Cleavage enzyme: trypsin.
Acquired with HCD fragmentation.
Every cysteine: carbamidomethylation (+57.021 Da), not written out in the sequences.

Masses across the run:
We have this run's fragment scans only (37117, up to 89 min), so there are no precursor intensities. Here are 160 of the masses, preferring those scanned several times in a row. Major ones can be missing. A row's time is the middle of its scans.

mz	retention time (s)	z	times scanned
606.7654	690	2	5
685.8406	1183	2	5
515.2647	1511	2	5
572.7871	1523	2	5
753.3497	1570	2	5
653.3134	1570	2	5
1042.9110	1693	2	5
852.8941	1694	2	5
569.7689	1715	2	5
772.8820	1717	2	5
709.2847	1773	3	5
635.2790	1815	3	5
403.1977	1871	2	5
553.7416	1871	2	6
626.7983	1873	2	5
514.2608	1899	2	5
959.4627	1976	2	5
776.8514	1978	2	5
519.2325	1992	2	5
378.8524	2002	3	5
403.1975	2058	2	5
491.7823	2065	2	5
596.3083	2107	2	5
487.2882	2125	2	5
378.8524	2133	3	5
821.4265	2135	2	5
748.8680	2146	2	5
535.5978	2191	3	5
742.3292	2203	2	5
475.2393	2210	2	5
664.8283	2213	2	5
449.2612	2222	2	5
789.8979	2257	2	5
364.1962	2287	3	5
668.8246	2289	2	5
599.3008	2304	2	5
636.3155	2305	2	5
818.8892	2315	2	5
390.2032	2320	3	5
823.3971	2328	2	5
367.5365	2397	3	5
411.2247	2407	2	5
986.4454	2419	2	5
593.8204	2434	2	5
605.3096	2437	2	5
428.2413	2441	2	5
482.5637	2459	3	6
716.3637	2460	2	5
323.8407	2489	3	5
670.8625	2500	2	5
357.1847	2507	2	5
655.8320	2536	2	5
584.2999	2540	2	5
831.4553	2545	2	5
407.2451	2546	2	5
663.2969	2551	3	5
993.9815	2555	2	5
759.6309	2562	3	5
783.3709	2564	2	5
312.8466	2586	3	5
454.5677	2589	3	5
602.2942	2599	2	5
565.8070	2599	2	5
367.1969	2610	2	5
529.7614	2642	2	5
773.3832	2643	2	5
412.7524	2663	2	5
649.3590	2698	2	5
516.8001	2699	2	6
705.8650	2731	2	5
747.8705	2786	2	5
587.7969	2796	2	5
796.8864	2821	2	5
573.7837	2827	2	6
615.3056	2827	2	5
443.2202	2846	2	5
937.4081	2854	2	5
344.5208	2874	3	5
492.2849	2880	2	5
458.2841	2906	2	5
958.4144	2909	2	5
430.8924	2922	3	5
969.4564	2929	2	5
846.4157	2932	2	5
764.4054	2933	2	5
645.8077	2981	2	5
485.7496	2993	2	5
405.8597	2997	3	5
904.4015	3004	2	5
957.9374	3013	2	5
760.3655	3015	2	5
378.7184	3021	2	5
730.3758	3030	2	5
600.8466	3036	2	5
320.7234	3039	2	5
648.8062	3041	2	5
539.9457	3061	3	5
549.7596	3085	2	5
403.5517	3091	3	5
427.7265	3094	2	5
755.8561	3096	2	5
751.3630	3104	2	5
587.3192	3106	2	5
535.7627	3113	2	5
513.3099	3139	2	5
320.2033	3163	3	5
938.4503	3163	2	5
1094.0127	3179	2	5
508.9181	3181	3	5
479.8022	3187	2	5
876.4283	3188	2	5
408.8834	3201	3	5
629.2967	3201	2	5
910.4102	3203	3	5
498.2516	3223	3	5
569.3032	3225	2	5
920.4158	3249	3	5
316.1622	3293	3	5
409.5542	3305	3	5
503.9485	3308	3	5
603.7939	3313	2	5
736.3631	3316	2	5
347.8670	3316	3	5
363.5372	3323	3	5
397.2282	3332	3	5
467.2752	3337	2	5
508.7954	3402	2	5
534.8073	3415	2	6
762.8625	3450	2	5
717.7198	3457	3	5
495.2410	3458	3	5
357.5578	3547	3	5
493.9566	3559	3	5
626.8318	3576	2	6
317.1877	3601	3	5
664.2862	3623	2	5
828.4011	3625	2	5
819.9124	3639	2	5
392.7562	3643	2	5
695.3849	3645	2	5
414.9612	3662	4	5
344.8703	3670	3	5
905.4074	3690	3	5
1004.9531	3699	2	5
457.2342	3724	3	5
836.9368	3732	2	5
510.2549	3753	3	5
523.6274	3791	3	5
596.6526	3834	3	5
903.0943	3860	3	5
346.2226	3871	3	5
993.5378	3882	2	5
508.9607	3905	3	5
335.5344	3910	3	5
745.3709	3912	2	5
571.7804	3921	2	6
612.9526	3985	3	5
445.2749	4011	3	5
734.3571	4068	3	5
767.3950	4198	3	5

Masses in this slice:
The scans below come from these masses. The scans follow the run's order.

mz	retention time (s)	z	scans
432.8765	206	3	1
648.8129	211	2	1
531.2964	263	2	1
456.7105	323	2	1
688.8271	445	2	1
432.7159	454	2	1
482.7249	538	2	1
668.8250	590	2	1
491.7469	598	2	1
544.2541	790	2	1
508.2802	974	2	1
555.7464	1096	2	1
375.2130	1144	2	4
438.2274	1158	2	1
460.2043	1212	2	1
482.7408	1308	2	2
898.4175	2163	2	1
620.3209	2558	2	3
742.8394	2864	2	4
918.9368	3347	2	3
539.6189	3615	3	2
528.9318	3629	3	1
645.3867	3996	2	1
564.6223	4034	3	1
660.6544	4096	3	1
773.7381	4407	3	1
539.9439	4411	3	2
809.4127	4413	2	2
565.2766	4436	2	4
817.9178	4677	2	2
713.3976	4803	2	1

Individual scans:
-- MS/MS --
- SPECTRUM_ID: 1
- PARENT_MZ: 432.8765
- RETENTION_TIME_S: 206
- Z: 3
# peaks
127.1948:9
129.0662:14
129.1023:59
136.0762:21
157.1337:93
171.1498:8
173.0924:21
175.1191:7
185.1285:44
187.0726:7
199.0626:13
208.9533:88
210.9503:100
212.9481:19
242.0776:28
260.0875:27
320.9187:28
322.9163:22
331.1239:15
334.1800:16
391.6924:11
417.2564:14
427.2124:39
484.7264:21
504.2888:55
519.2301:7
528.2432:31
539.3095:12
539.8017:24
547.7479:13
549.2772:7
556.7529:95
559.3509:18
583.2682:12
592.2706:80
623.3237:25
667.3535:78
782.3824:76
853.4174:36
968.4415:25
ID: LAGSDADYSNRK, 99%
Interpreted peaks: 129.0662 internal AG, 129.1023 y1-H2O, 136.0762 imm Y, 157.1337 a2, 185.1285 b2, 187.0726 internal DA, 242.0776 internal GSD-H2O, 260.0875 internal GSD, 331.1239 internal AGSD, 334.1800 y5(2+), 391.6924 y6(2+), 417.2564 y3, 427.2124 y7(2+), 484.7264 y8(2+), 504.2888 y4, 528.2432 y9(2+), 547.7479 y10-H2O(2+), 556.7529 y10(2+), 583.2682 y11-H2O(2+), 592.2706 y11(2+), 667.3535 y5, 782.3824 y6, 853.4174 y7, 968.4415 y8

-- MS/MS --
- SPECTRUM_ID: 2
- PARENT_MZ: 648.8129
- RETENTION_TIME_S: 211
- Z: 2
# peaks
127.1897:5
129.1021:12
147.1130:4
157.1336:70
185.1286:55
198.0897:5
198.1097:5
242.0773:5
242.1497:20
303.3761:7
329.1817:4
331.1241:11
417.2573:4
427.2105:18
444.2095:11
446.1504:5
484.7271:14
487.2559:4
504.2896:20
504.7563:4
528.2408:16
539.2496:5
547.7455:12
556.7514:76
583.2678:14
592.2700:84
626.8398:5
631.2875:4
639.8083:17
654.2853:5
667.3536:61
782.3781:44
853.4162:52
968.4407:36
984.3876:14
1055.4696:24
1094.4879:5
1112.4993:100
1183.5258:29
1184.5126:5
The same neutral mass as scan 1, at another charge and at about the same time. Recurring here: that scan's y6, y7, y7(2+), y8, y8(2+), y9(2+), y10(2+) and y11(2+).
ID: LAGSDADYSNRK, 99%
Interpreted peaks: 129.1021 y1-H2O, 147.1130 y1, 157.1336 a2, 185.1286 b2, 242.1497 b3, 329.1817 b4, 331.1241 internal AGSD, 417.2573 y3, 427.2105 y7(2+), 444.2095 b5, 484.7271 y8(2+), 487.2559 y4-NH3, 504.2896 y4, 528.2408 y9(2+), 547.7455 y10-H2O(2+), 556.7514 y10(2+), 583.2678 y11-H2O(2+), 592.2700 y11(2+), 639.8083 precursor-H2O(2+), 667.3536 y5, 782.3781 y6, 853.4162 y7, 968.4407 y8, 1055.4696 y9, 1094.4879 y10-H2O, 1112.4993 y10, 1183.5258 y11

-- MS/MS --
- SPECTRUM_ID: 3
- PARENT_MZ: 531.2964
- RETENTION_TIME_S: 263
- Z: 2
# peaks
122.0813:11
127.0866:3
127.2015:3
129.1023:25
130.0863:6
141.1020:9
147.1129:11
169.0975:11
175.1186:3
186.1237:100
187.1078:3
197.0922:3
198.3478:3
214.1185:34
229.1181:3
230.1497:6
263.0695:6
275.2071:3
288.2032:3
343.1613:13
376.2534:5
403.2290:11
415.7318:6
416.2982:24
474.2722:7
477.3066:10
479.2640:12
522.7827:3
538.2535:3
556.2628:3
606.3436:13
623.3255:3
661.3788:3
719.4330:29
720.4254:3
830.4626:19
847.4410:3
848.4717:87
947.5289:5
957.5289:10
ID: NVELETTKK, 99%
Interpreted peaks: 129.1023 y1-H2O, 130.0863 y1-NH3, 147.1129 y1, 186.1237 a2, 197.0922 b2-NH3, 214.1185 b2, 229.1181 internal VE, 230.1497 y4-H2O(2+), 275.2071 y2, 343.1613 b3, 376.2534 y3, 415.7318 y7-H2O(2+), 474.2722 y8(2+), 477.3066 y4, 522.7827 precursor-NH3(2+), 606.3436 y5, 719.4330 y6, 830.4626 y7-H2O, 848.4717 y7, 947.5289 y8

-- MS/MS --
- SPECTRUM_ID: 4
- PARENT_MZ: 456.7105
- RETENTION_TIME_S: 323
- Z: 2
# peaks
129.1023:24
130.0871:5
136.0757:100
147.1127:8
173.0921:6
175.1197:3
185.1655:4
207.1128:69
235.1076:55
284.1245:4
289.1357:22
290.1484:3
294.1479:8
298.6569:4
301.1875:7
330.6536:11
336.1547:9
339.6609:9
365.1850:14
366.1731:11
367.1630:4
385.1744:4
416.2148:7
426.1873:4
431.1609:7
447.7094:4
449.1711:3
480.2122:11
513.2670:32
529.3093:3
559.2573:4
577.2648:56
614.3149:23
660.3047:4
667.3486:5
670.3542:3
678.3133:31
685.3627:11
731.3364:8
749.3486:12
ID: YATPDAM(+15.99)K, 99%
Interpreted peaks: 129.1023 y1-H2O, 130.0871 y1-NH3, 136.0757 imm Y, 147.1127 y1, 173.0921 internal AT, 207.1128 a2, 235.1076 b2, 284.1245 internal PDA, 289.1357 y5(2+), 294.1479 y2, 301.1875 y3-CH4SO, 330.6536 y6-H2O(2+), 336.1547 b3, 339.6609 y6(2+), 365.1850 y3, 366.1731 y7-H2O(2+), 385.1744 internal ATPD, 416.2148 y4-CH4SO, 431.1609 internal PDAM(+15.99), 447.7094 precursor-H2O(2+), 480.2122 y4, 513.2670 y5-CH4SO, 559.2573 y5-H2O, 577.2648 y5, 614.3149 y6-CH4SO, 660.3047 y6-H2O, 678.3133 y6, 731.3364 y7-H2O, 749.3486 y7

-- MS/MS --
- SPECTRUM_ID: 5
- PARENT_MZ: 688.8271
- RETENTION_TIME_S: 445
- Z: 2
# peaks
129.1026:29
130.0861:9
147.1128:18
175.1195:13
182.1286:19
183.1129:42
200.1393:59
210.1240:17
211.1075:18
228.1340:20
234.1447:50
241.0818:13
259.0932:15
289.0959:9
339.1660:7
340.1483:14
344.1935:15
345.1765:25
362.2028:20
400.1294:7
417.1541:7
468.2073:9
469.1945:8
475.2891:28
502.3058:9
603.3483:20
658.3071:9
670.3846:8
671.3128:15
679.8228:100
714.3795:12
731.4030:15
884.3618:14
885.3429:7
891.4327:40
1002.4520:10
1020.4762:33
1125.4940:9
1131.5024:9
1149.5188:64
ID: QVEECQQLQSK, 99%
Interpreted peaks: 129.1026 y1-H2O, 130.0861 y1-NH3, 147.1128 y1, 200.1393 a2, 210.1240 b2-H2O, 211.1075 b2-NH3, 228.1340 b2, 234.1447 y2, 241.0818 internal EE-H2O, 259.0932 internal EE, 289.0959 internal CQ, 339.1660 b3-H2O, 340.1483 b3-NH3, 344.1935 y3-H2O, 345.1765 y3-NH3, 362.2028 y3, 417.1541 internal CQQ, 468.2073 b4-H2O, 469.1945 b4-NH3, 475.2891 y4, 603.3483 y5, 679.8228 precursor-H2O(2+), 714.3795 y6-NH3, 731.4030 y6, 884.3618 b7-H2O, 885.3429 b7-NH3, 891.4327 y7, 1020.4762 y8, 1125.4940 b9-H2O, 1131.5024 y9-H2O, 1149.5188 y9

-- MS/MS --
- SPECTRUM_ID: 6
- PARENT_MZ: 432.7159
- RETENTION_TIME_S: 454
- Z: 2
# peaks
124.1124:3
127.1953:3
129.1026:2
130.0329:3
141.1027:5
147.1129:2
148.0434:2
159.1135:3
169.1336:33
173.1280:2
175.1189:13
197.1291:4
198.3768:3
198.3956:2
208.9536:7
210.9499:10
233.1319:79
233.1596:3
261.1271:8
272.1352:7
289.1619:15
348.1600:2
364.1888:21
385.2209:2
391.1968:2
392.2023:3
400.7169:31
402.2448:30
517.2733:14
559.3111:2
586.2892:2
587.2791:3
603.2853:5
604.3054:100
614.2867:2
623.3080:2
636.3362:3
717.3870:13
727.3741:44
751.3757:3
ID: M(+15.99)ISDINR, 99%
Interpreted peaks: 175.1189 y1, 197.1291 b2-CH4SO, 233.1319 a2, 261.1271 b2, 272.1352 y2-NH3, 289.1619 y2, 348.1600 b3, 385.2209 y3-NH3, 400.7169 precursor-CH4SO(2+), 402.2448 y3, 517.2733 y4, 586.2892 y5-H2O, 587.2791 y5-NH3, 604.3054 y5, 717.3870 y6

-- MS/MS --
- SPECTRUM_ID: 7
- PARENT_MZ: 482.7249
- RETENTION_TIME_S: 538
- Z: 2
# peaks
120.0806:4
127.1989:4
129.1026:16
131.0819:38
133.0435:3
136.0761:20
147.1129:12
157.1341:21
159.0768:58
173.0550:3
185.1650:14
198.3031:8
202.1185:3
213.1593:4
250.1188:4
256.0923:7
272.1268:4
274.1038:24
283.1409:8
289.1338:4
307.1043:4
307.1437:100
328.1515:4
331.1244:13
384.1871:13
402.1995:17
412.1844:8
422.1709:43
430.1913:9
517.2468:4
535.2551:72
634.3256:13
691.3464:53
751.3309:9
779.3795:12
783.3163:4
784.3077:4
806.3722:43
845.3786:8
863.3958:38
ID: TGDGVIDCK, 99%
Interpreted peaks: 129.1026 y1-H2O, 131.0819 a2, 133.0435 imm C(cam), 147.1129 y1, 159.0768 b2, 173.0550 internal GD, 185.1650 internal VI-CO, 213.1593 internal VI, 256.0923 b3-H2O, 272.1268 internal DGV, 274.1038 b3, 289.1338 y2-H2O, 307.1437 y2, 331.1244 b4, 402.1995 a5, 412.1844 b5-H2O, 422.1709 y3, 430.1913 b5, 517.2468 y4-H2O, 535.2551 y4, 634.3256 y5, 691.3464 y6, 806.3722 y7, 845.3786 y8-H2O, 863.3958 y8

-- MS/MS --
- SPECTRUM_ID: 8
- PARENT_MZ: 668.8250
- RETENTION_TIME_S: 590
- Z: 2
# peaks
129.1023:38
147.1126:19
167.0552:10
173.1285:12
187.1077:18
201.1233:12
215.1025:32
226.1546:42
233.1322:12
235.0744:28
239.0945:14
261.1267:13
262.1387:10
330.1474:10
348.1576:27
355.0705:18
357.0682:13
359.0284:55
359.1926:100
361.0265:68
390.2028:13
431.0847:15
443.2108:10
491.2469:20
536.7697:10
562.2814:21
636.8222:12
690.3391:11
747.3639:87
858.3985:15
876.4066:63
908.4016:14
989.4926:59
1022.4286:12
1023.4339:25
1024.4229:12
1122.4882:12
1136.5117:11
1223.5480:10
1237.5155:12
ID: ISM(+15.99)LEGQATNEK, 99%
Interpreted peaks: 129.1023 y1-H2O, 147.1126 y1, 173.1285 a2, 201.1233 b2, 330.1474 b3-H2O, 348.1576 b3, 390.2028 y3, 491.2469 y4, 562.2814 y5, 636.8222 precursor-CH4SO(2+), 690.3391 y6, 747.3639 y7, 858.3985 y8-H2O, 876.4066 y8, 989.4926 y9, 1136.5117 y10, 1223.5480 y11

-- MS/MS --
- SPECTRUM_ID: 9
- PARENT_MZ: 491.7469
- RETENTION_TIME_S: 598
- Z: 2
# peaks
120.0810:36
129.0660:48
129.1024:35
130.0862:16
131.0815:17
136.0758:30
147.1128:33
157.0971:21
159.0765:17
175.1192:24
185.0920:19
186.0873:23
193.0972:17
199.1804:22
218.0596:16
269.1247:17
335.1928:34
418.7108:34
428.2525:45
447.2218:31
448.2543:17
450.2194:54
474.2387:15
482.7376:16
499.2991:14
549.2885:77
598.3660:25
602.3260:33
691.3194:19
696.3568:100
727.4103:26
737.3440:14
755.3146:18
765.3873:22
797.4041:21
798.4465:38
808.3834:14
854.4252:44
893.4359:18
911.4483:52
ID: AGGTFVDSTK, 99%
Interpreted peaks: 120.0810 imm F, 129.0660 b2, 129.1024 y1-H2O, 130.0862 y1-NH3, 131.0815 internal GT-CO, 147.1128 y1, 159.0765 internal GT, 186.0873 b3, 269.1247 b4-H2O, 335.1928 y3, 418.7108 y8-H2O(2+), 447.2218 y9-H2O(2+), 450.2194 y4, 482.7376 precursor-H2O(2+), 549.2885 y5, 696.3568 y6, 797.4041 y7, 854.4252 y8, 893.4359 y9-H2O, 911.4483 y9

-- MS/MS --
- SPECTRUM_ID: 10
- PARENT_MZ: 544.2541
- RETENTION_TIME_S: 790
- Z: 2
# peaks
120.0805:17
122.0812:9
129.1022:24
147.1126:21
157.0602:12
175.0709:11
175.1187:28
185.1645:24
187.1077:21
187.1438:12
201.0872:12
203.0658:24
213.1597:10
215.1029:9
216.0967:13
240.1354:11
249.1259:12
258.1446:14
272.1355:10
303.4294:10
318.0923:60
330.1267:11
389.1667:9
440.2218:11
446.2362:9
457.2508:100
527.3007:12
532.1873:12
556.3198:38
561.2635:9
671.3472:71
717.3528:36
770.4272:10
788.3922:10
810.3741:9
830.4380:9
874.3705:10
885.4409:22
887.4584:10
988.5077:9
ID: SDDVDVPGQR, 99%
Interpreted peaks: 175.0709 a2, 175.1187 y1, 187.1077 internal DV-CO, 203.0658 b2, 215.1029 internal DV, 318.0923 b3, 330.1267 internal DDV, 440.2218 y4-NH3, 457.2508 y4, 532.1873 b5, 556.3198 y5, 671.3472 y6, 885.4409 y8

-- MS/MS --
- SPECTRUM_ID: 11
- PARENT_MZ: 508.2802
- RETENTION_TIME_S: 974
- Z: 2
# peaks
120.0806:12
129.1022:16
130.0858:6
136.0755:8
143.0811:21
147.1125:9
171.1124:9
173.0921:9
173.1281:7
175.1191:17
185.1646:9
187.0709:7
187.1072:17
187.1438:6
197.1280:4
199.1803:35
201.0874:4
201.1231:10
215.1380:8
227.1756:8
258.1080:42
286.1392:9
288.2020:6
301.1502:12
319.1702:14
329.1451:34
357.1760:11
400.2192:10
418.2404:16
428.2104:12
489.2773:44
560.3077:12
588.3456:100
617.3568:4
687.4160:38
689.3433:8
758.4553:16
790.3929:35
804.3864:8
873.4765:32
ID: AADAVVAVGSR, 99%
Interpreted peaks: 143.0811 b2, 171.1124 internal AV, 175.1191 y1, 187.0709 internal AD, 258.1080 b3, 286.1392 internal DAV, 301.1502 a4, 319.1702 y3, 329.1451 b4, 357.1760 internal ADAV, 400.2192 a5, 418.2404 y4, 428.2104 b5, 489.2773 y5, 588.3456 y6, 687.4160 y7, 758.4553 y8, 873.4765 y9

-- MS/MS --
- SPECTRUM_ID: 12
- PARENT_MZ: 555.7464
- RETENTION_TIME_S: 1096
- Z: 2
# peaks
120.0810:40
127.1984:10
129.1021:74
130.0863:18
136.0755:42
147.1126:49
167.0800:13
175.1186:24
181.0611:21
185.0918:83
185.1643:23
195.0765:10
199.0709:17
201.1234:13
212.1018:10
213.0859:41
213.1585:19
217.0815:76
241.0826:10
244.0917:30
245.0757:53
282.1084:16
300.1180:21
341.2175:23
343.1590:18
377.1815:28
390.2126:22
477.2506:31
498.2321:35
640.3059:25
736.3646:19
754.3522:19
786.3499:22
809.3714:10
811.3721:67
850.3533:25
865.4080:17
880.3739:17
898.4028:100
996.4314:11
ID: DPSGNYSGWK, 99%
Interpreted peaks: 129.1021 y1-H2O, 130.0863 y1-NH3, 136.0755 imm Y, 147.1126 y1, 185.0918 a2, 195.0765 b2-H2O, 213.0859 b2, 282.1084 b3-H2O, 300.1180 b3, 390.2126 y3, 498.2321 y9(2+), 640.3059 y5, 754.3522 y6, 811.3721 y7, 898.4028 y8

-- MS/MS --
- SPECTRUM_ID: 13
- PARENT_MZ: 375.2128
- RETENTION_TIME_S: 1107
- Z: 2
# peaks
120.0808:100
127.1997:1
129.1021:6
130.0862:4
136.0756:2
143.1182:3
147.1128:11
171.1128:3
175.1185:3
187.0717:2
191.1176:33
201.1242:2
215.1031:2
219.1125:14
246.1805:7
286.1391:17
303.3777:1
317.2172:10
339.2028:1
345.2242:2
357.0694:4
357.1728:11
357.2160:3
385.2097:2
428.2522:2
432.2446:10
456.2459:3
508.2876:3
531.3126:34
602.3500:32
ID: FAVDAVK, 99%
Interpreted peaks: 120.0808 imm F, 129.1021 y1-H2O, 130.0862 y1-NH3, 143.1182 internal AV-CO, 147.1128 y1, 171.1128 internal AV, 187.0717 internal DA, 191.1176 a2, 215.1031 internal VD, 219.1125 b2, 246.1805 y2, 286.1391 internal AVD, 317.2172 y3, 385.2097 internal VDAV, 432.2446 y4, 531.3126 y5, 602.3500 y6

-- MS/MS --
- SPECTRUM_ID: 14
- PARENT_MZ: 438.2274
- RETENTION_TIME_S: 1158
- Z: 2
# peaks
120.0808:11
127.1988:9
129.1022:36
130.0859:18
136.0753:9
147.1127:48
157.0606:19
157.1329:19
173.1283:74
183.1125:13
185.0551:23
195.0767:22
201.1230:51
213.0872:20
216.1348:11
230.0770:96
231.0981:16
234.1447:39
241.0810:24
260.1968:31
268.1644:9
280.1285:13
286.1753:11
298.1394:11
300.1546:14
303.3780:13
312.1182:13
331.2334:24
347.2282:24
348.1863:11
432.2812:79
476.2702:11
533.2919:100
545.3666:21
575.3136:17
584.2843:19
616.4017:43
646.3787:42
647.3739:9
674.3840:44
ID: DNIDASLK, 85% or anything else, 15%
Interpreted peaks: 129.1022 y1-H2O, 130.0859 y1-NH3, 147.1127 y1, 201.1230 y4-NH3(2+), 230.0770 b2, 260.1968 y2, 300.1546 internal IDA, 347.2282 y3, 533.2919 y5, 646.3787 y6

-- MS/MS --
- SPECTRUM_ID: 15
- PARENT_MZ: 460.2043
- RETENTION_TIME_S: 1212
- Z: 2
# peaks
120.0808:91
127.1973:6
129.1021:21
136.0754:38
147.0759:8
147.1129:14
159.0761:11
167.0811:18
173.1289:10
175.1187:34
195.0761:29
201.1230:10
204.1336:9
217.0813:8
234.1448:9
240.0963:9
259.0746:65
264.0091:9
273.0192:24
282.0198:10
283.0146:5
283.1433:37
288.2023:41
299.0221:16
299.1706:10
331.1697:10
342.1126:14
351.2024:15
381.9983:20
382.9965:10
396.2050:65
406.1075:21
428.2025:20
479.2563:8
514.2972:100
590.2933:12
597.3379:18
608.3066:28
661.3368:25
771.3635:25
ID: (-17.03)-QM(+15.99)M(+15.99)PEIR, 95%
Interpreted peaks: 175.1187 y1, 195.0761 b2-CH4SO, 259.0746 b2, 288.2023 y2, 299.1706 y5-CH4SO(2+), 331.1697 y5(2+), 342.1126 b3-CH4SO, 406.1075 b3, 428.2025 precursor-CH4SO(2+), 514.2972 y4, 597.3379 y5-CH4SO, 661.3368 y5

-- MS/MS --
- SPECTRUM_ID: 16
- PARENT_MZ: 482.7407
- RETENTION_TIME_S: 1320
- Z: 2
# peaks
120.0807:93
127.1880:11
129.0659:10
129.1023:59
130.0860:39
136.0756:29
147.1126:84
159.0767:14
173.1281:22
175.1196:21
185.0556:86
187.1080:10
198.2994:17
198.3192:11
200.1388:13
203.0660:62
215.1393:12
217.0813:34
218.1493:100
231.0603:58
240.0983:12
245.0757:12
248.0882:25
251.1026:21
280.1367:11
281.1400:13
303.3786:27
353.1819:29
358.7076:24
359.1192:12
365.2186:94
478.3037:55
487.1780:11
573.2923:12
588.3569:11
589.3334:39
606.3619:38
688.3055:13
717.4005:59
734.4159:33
ID: DDQQLFAK, 99%
Interpreted peaks: 120.0807 imm F, 129.1023 y1-H2O, 130.0860 y1-NH3, 147.1126 y1, 200.1388 y2-H2O, 203.0660 a2, 218.1493 y2, 231.0603 b2, 359.1192 b3, 365.2186 y3, 478.3037 y4, 487.1780 b4, 589.3334 y5-NH3, 606.3619 y5, 717.4005 y6-NH3, 734.4159 y6

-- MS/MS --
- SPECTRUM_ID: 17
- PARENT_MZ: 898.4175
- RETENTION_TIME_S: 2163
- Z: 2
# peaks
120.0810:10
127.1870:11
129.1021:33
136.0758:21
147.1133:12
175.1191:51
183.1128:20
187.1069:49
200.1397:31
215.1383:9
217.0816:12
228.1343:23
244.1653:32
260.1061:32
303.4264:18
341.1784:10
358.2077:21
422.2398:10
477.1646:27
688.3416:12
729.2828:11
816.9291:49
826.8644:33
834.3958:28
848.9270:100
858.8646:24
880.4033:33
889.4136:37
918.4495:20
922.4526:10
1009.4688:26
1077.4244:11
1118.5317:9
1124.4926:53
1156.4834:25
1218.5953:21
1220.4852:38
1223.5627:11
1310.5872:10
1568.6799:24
ID: QVSGNSVDSAYCAVNPK, 99%
Interpreted peaks: 129.1021 y1-H2O, 136.0758 imm Y, 147.1133 y1, 200.1397 a2, 228.1343 b2, 244.1653 y2, 341.1784 y3-NH3, 358.2077 y3, 688.3416 y6, 834.3958 y16(2+), 889.4136 precursor-H2O(2+), 922.4526 y8, 1009.4688 y9, 1124.4926 y10, 1223.5627 y11, 1310.5872 y12, 1568.6799 y15

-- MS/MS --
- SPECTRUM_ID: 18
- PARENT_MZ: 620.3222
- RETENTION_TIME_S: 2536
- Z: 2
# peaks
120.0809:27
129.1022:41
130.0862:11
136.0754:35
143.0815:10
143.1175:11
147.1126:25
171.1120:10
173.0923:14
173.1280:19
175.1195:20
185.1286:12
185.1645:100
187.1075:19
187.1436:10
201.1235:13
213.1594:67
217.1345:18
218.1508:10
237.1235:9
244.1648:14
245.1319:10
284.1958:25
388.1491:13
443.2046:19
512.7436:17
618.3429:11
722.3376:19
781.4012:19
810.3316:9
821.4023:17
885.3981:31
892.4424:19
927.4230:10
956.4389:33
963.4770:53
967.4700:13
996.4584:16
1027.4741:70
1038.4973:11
ID: VLAAYM(+15.99)EEVAK, 99%
Interpreted peaks: 129.1022 y1-H2O, 130.0862 y1-NH3, 136.0754 imm Y, 143.0815 internal AA, 143.1175 internal VA-CO, 147.1126 y1, 171.1120 internal VA, 185.1286 internal LA, 185.1645 a2, 201.1235 y2-NH3, 213.1594 b2, 218.1508 y2, 284.1958 b3, 443.2046 y7(2+), 722.3376 y6, 821.4023 y7-CH4SO, 885.3981 y7, 892.4424 y8-CH4SO, 956.4389 y8, 963.4770 y9-CH4SO, 1027.4741 y9

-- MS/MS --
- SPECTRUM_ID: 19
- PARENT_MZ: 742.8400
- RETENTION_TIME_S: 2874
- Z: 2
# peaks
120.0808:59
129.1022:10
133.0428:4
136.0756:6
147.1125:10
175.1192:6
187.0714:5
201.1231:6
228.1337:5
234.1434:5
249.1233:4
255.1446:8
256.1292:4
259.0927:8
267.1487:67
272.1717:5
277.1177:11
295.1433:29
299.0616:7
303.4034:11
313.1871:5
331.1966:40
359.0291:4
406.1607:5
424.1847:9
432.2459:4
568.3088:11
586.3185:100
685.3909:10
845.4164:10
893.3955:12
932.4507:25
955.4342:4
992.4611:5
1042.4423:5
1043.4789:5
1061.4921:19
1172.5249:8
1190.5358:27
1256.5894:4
ID: FFEESCVPGTPSK, 99%
Interpreted peaks: 120.0808 imm F, 129.1022 y1-H2O, 133.0428 imm C(cam), 147.1125 y1, 234.1434 y2, 249.1233 internal FE-CO, 256.1292 internal PGT, 259.0927 internal EE, 267.1487 a2, 277.1177 internal FE, 295.1433 b2, 313.1871 y3-H2O, 331.1966 y3, 406.1607 internal FEE, 424.1847 b3, 432.2459 y4, 568.3088 y6-H2O, 586.3185 y6, 685.3909 y7, 845.4164 y8, 932.4507 y9, 1043.4789 y10-H2O, 1061.4921 y10, 1172.5249 y11-H2O, 1190.5358 y11

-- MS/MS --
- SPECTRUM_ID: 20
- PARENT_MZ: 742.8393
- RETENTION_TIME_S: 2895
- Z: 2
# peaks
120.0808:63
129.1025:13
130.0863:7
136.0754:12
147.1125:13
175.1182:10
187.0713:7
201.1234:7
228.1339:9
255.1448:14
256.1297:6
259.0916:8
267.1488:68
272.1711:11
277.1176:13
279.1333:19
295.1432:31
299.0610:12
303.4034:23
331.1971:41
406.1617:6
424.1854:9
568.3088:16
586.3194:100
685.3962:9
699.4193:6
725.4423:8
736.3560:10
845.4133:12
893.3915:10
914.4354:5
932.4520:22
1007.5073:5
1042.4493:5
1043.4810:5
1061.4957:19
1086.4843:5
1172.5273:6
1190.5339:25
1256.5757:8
Same precursor as scan 19 and at about the same time. Recurring here: that scan's b3, y1, y3, y6, y8, y9, y10 and y11.
ID: FFEESCVPGTPSK, 99%
Interpreted peaks: 120.0808 imm F, 129.1025 y1-H2O, 130.0863 y1-NH3, 147.1125 y1, 256.1297 internal PGT, 259.0916 internal EE, 267.1488 a2, 277.1176 internal FE, 295.1432 b2, 331.1971 y3, 406.1617 internal FEE, 424.1854 b3, 568.3088 y6-H2O, 586.3194 y6, 845.4133 y8, 914.4354 y9-H2O, 932.4520 y9, 1043.4810 y10-H2O, 1061.4957 y10, 1172.5273 y11-H2O, 1190.5339 y11

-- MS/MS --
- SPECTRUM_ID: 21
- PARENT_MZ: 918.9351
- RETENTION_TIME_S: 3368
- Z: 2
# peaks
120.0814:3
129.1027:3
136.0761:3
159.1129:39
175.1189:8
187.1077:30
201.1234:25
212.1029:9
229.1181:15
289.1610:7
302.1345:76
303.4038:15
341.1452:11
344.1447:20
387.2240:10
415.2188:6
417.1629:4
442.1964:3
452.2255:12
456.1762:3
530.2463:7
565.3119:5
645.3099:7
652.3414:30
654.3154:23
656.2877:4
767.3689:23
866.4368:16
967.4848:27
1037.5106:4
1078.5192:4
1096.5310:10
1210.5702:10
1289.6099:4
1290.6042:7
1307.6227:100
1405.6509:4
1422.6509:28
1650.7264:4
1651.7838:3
ID: SVDIDPNETVDSLYNR, 99%
Interpreted peaks: 136.0761 imm Y, 159.1129 a2, 175.1189 y1, 187.1077 b2, 201.1234 internal TV, 212.1029 internal PN, 229.1181 internal DI, 289.1610 y2, 302.1345 b3, 341.1452 internal PNE, 344.1447 internal DID, 387.2240 a4, 415.2188 b4, 442.1964 internal PNET, 452.2255 y3, 456.1762 internal DPNE, 530.2463 b5, 565.3119 y4, 645.3099 y11-H2O(2+), 652.3414 y5, 654.3154 y11(2+), 656.2877 internal PNETVD, 767.3689 y6, 866.4368 y7, 967.4848 y8, 1078.5192 y9-H2O, 1096.5310 y9, 1210.5702 y10, 1289.6099 y11-H2O, 1290.6042 y11-NH3, 1307.6227 y11, 1422.6509 y12

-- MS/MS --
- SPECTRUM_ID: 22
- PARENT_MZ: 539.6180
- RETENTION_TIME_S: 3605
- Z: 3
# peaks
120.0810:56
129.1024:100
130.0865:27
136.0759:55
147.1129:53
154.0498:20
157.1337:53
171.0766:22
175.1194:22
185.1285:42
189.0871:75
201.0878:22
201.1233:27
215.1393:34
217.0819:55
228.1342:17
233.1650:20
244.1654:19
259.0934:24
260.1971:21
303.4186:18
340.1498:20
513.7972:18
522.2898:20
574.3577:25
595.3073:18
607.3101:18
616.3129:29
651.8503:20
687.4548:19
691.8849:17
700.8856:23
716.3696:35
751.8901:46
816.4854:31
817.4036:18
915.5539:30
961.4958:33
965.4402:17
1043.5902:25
ID: SEEEVQVEIGKEIK, 99%
Interpreted peaks: 129.1024 y1-H2O, 130.0865 y1-NH3, 147.1129 y1, 189.0871 a2, 217.0819 b2, 260.1971 y2, 513.7972 y9-NH3(2+), 574.3577 y5, 691.8849 y12-H2O(2+), 700.8856 y12(2+), 816.4854 y7, 915.5539 y8

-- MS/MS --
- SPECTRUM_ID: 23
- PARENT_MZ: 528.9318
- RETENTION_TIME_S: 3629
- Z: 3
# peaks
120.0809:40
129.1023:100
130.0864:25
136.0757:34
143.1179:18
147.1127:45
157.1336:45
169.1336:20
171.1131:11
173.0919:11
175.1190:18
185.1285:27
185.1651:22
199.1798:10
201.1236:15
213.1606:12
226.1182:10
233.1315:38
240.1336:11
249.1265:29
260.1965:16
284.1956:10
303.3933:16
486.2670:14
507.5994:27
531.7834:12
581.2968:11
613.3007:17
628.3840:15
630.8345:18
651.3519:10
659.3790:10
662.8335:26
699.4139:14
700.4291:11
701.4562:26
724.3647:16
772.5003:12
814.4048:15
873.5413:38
ID: M(+15.99)IVM(+31.99)GSKMDGNLLK, 35% or anything else, 65%
Interpreted peaks: 129.1023 y1-H2O, 130.0864 y1-NH3, 147.1127 y1, 233.1315 a2, 260.1965 y2, 507.5994 precursor-CH4SO(3+), 531.7834 y10(2+), 613.3007 y11(2+), 662.8335 y12(2+)

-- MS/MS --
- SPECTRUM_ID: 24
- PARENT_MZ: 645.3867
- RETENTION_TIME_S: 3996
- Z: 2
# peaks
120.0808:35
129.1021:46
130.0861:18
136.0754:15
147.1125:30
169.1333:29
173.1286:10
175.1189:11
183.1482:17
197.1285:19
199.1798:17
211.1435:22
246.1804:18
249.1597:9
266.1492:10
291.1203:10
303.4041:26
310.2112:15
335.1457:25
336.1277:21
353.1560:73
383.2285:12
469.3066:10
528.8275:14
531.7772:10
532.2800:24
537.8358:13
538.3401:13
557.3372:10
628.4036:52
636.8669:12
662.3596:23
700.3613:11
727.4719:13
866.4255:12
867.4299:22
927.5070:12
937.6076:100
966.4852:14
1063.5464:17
ID: TNHPLVPVSVVK, 99%
Interpreted peaks: 129.1021 y1-H2O, 130.0861 y1-NH3, 147.1125 y1, 169.1333 internal VP-CO, 183.1482 internal PL-CO, 197.1285 internal VP, 211.1435 internal PL, 246.1804 y2, 310.2112 internal PLV, 335.1457 b3-H2O, 336.1277 b3-NH3, 353.1560 b3, 383.2285 internal VPVS, 469.3066 y9(2+), 528.8275 y10-H2O(2+), 537.8358 y10(2+), 538.3401 y10(2+)+i, 628.4036 y6, 636.8669 precursor-NH3(2+), 662.3596 b6, 727.4719 y7, 927.5070 b9-H2O, 937.6076 y9

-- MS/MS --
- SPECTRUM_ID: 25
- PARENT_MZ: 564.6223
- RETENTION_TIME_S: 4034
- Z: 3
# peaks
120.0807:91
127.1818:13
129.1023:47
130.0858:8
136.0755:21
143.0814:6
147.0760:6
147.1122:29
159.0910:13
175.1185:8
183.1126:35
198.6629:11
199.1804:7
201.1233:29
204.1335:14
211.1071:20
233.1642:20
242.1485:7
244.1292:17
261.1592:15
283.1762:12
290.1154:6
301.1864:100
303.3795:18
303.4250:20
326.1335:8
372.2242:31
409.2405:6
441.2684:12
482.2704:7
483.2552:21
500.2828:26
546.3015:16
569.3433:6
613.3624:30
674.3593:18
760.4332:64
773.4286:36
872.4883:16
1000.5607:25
ID: AAM(+15.99)M(+15.99)AALGAVVQHYVK, 90%
Interpreted peaks: 129.1023 y1-H2O, 130.0858 y1-NH3, 136.0755 imm Y, 143.0814 b2, 147.1122 y1, 242.1485 internal ALG, 290.1154 b3, 409.2405 y3, 546.3015 y4, 674.3593 y5, 773.4286 y6, 872.4883 y7, 1000.5607 y9

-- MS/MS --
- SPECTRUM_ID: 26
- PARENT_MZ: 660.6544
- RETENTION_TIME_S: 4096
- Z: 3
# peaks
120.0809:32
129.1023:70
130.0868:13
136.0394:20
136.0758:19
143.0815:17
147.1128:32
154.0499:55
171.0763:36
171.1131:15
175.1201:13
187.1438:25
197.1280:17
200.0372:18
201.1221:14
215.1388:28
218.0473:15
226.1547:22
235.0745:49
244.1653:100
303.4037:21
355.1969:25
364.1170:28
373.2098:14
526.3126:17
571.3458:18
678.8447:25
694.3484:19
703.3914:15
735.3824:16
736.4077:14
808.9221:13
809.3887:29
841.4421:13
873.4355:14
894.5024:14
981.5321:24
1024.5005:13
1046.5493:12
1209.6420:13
ID: SM(+15.99)EFIM(+15.99)DLSSHVVVEPK, 99%
Interpreted peaks: 120.0809 imm F, 129.1023 y1-H2O, 130.0868 y1-NH3, 147.1128 y1, 171.0763 b2-CH4SO, 201.1221 internal LS, 226.1547 y2-H2O, 235.0745 b2, 244.1653 y2, 355.1969 y3-H2O, 364.1170 b3, 373.2098 y3, 571.3458 y5, 678.8447 y12(2+), 703.3914 y13-CH4SO(2+), 735.3824 y13(2+), 808.9221 y14(2+), 841.4421 y15-CH4SO(2+), 873.4355 y15(2+), 894.5024 y8, 981.5321 y9, 1209.6420 y11

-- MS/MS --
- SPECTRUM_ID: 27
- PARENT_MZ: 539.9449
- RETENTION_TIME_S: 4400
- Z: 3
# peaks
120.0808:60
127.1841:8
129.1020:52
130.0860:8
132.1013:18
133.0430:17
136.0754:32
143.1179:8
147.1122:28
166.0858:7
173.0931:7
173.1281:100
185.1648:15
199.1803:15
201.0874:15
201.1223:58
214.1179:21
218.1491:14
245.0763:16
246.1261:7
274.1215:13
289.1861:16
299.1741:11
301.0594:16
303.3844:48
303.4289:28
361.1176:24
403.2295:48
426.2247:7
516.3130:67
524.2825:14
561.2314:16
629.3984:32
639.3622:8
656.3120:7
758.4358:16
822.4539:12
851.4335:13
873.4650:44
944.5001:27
ID: SIAECLADELINAAK, 99%
Interpreted peaks: 129.1020 y1-H2O, 130.0860 y1-NH3, 133.0430 imm C(cam), 147.1122 y1, 173.0931 internal AE-CO, 173.1281 a2, 201.0874 internal AE, 201.1223 b2, 218.1491 y2, 245.0763 internal DE, 246.1261 internal CL-CO, 274.1215 internal CL, 289.1861 y3, 361.1176 internal AEC, 403.2295 y4, 516.3130 y5, 561.2314 b5, 629.3984 y6, 758.4358 y7, 873.4650 y8, 944.5001 y9

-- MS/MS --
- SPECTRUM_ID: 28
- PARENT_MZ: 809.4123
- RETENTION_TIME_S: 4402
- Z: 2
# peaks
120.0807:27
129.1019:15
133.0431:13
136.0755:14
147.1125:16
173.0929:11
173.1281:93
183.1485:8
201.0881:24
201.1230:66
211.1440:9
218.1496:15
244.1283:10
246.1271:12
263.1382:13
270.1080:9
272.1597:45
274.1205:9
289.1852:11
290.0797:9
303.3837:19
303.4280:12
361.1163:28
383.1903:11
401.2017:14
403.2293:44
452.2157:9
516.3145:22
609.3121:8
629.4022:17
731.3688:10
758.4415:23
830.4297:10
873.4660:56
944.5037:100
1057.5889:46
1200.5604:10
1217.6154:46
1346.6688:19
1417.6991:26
The same neutral mass as scan 27, at another charge and at about the same time. The peaks in common include scan 27's y2, y3, y4, y5, y6, y7, y8 and y9.
ID: SIAECLADELINAAK, 99%
Interpreted peaks: 129.1019 y1-H2O, 133.0431 imm C(cam), 147.1125 y1, 173.0929 internal AE-CO, 173.1281 a2, 201.0881 internal AE, 201.1230 b2, 218.1496 y2, 246.1271 internal CL-CO, 272.1597 b3, 274.1205 internal CL, 289.1852 y3, 290.0797 internal EC, 361.1163 internal AEC, 383.1903 b4-H2O, 401.2017 b4, 403.2293 y4, 516.3145 y5, 609.3121 y11(2+), 629.4022 y6, 758.4415 y7, 873.4660 y8, 944.5037 y9, 1057.5889 y10, 1217.6154 y11, 1346.6688 y12, 1417.6991 y13

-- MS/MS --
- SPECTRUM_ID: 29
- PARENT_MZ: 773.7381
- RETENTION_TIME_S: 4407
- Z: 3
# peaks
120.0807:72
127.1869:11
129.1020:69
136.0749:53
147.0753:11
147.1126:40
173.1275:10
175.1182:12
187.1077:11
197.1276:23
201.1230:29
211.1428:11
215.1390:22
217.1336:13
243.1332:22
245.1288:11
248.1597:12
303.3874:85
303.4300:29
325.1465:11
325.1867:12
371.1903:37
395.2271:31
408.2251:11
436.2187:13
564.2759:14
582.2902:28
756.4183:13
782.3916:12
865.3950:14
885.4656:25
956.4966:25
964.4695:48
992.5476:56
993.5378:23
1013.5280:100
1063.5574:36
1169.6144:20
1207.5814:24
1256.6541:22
ID: EGPGLQPEGVVSGVGAEFTIFTK, 99%
Interpreted peaks: 120.0807 imm F, 129.1020 y1-H2O, 147.1126 y1, 187.1077 internal VS, 197.1276 internal TI-H2O, 215.1390 internal TI, 248.1597 y2, 325.1867 internal GPGL, 395.2271 y3, 436.2187 b5-H2O, 564.2759 b6-H2O, 582.2902 b6, 756.4183 y6, 865.3950 b9, 885.4656 y7, 956.4966 y8, 964.4695 b10, 1013.5280 y9, 1063.5574 b11, 1169.6144 y11, 1207.5814 b13, 1256.6541 y12

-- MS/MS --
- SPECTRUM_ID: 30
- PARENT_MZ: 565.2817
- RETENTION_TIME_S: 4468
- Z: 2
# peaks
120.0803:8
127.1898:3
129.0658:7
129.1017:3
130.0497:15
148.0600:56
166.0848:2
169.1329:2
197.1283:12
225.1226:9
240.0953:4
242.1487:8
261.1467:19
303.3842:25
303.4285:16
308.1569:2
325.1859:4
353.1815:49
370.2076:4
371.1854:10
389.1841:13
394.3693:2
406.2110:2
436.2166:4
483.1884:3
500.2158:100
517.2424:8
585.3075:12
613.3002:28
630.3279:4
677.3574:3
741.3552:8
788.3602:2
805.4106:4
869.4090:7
ID: (-17.03)-QLQM(+15.99)LQQLE, 95%
Interpreted peaks: 130.0497 y1-H2O, 148.0600 y1, 197.1283 a2, 225.1226 b2, 242.1487 internal LQ, 261.1467 y2, 325.1859 a3, 353.1815 b3, 370.2076 internal LQQ, 389.1841 internal LQM(+15.99), 436.2166 b4-CH4SO, 483.1884 b4-NH3, 500.2158 b4, 517.2424 internal QM(+15.99)LQ, 585.3075 a5, 613.3002 b5, 677.3574 b6-CH4SO, 741.3552 b6, 869.4090 b7

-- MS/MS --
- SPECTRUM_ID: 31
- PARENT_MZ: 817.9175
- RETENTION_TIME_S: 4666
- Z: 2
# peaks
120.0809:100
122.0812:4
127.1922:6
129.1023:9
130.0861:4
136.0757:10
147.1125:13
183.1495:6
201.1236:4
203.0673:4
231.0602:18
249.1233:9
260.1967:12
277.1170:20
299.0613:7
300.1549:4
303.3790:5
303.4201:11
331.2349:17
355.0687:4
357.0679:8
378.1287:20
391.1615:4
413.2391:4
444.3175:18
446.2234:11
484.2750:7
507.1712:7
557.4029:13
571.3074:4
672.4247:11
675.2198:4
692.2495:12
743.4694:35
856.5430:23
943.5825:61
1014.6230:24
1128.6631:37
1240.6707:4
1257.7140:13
ID: DDFENASLADILALK, 99%
Interpreted peaks: 120.0809 imm F, 129.1023 y1-H2O, 130.0861 y1-NH3, 147.1125 y1, 201.1236 internal SL, 203.0673 a2, 231.0602 b2, 249.1233 internal FE-CO, 260.1967 y2, 277.1170 internal FE, 300.1549 internal LAD, 331.2349 y3, 378.1287 b3, 391.1615 internal FEN, 413.2391 internal LADI, 444.3175 y4, 507.1712 b4, 557.4029 y5, 672.4247 y6, 675.2198 b6-NH3, 692.2495 b6, 743.4694 y7, 856.5430 y8, 943.5825 y9, 1014.6230 y10, 1128.6631 y11, 1240.6707 y12-NH3, 1257.7140 y12

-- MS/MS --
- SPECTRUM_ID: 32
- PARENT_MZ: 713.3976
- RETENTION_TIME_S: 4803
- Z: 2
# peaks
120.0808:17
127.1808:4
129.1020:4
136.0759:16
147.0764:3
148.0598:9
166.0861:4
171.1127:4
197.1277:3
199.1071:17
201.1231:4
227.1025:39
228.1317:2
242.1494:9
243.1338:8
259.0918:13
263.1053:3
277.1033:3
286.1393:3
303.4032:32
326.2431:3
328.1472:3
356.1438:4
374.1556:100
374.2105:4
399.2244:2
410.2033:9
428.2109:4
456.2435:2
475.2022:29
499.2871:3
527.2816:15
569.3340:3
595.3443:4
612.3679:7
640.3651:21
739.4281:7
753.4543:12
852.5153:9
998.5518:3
ID: AGLADVIIVVTPEE, 99%
Interpreted peaks: 148.0598 y1, 171.1127 internal GL, 199.1071 internal TP, 201.1231 internal VT, 227.1025 internal PE, 242.1494 b3, 259.0918 y2-H2O, 277.1033 y2, 286.1393 internal ADV, 326.2431 internal VII, 328.1472 internal TPE, 356.1438 y3-H2O, 374.1556 y3, 399.2244 internal LADV, 410.2033 b5-H2O, 428.2109 b5, 475.2022 y4, 499.2871 a6, 527.2816 b6, 612.3679 a7, 640.3651 b7, 753.4543 b8, 852.5153 b9

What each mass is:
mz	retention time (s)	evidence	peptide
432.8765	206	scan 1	LAGSDADYSNRK
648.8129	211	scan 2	LAGSDADYSNRK
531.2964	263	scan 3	NVELETTKK
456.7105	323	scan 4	YATPDAM(+15.99)K
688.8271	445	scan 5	QVEECQQLQSK
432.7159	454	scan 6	M(+15.99)ISDINR
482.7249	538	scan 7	TGDGVIDCK
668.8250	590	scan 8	ISM(+15.99)LEGQATNEK
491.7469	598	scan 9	AGGTFVDSTK
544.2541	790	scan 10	SDDVDVPGQR
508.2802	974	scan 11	AADAVVAVGSR
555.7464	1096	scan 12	DPSGNYSGWK
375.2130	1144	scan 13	FAVDAVK
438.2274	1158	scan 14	DNIDASLK
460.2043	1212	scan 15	(-17.03)-QM(+15.99)M(+15.99)PEIR
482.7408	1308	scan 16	DDQQLFAK
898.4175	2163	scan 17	QVSGNSVDSAYCAVNPK
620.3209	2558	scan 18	VLAAYM(+15.99)EEVAK
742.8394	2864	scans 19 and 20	FFEESCVPGTPSK
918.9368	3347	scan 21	SVDIDPNETVDSLYNR
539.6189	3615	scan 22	SEEEVQVEIGKEIK
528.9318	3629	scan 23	M(+15.99)IVM(+31.99)GSKMDGNLLK (only a guess)
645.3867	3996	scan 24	TNHPLVPVSVVK
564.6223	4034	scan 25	AAM(+15.99)M(+15.99)AALGAVVQHYVK
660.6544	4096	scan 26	SM(+15.99)EFIM(+15.99)DLSSHVVVEPK
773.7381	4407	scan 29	EGPGLQPEGVVSGVGAEFTIFTK
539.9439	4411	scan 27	SIAECLADELINAAK
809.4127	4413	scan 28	SIAECLADELINAAK
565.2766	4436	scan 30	(-17.03)-QLQM(+15.99)LQQLE
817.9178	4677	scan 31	DDFENASLADILALK
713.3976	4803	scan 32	AGLADVIIVVTPEE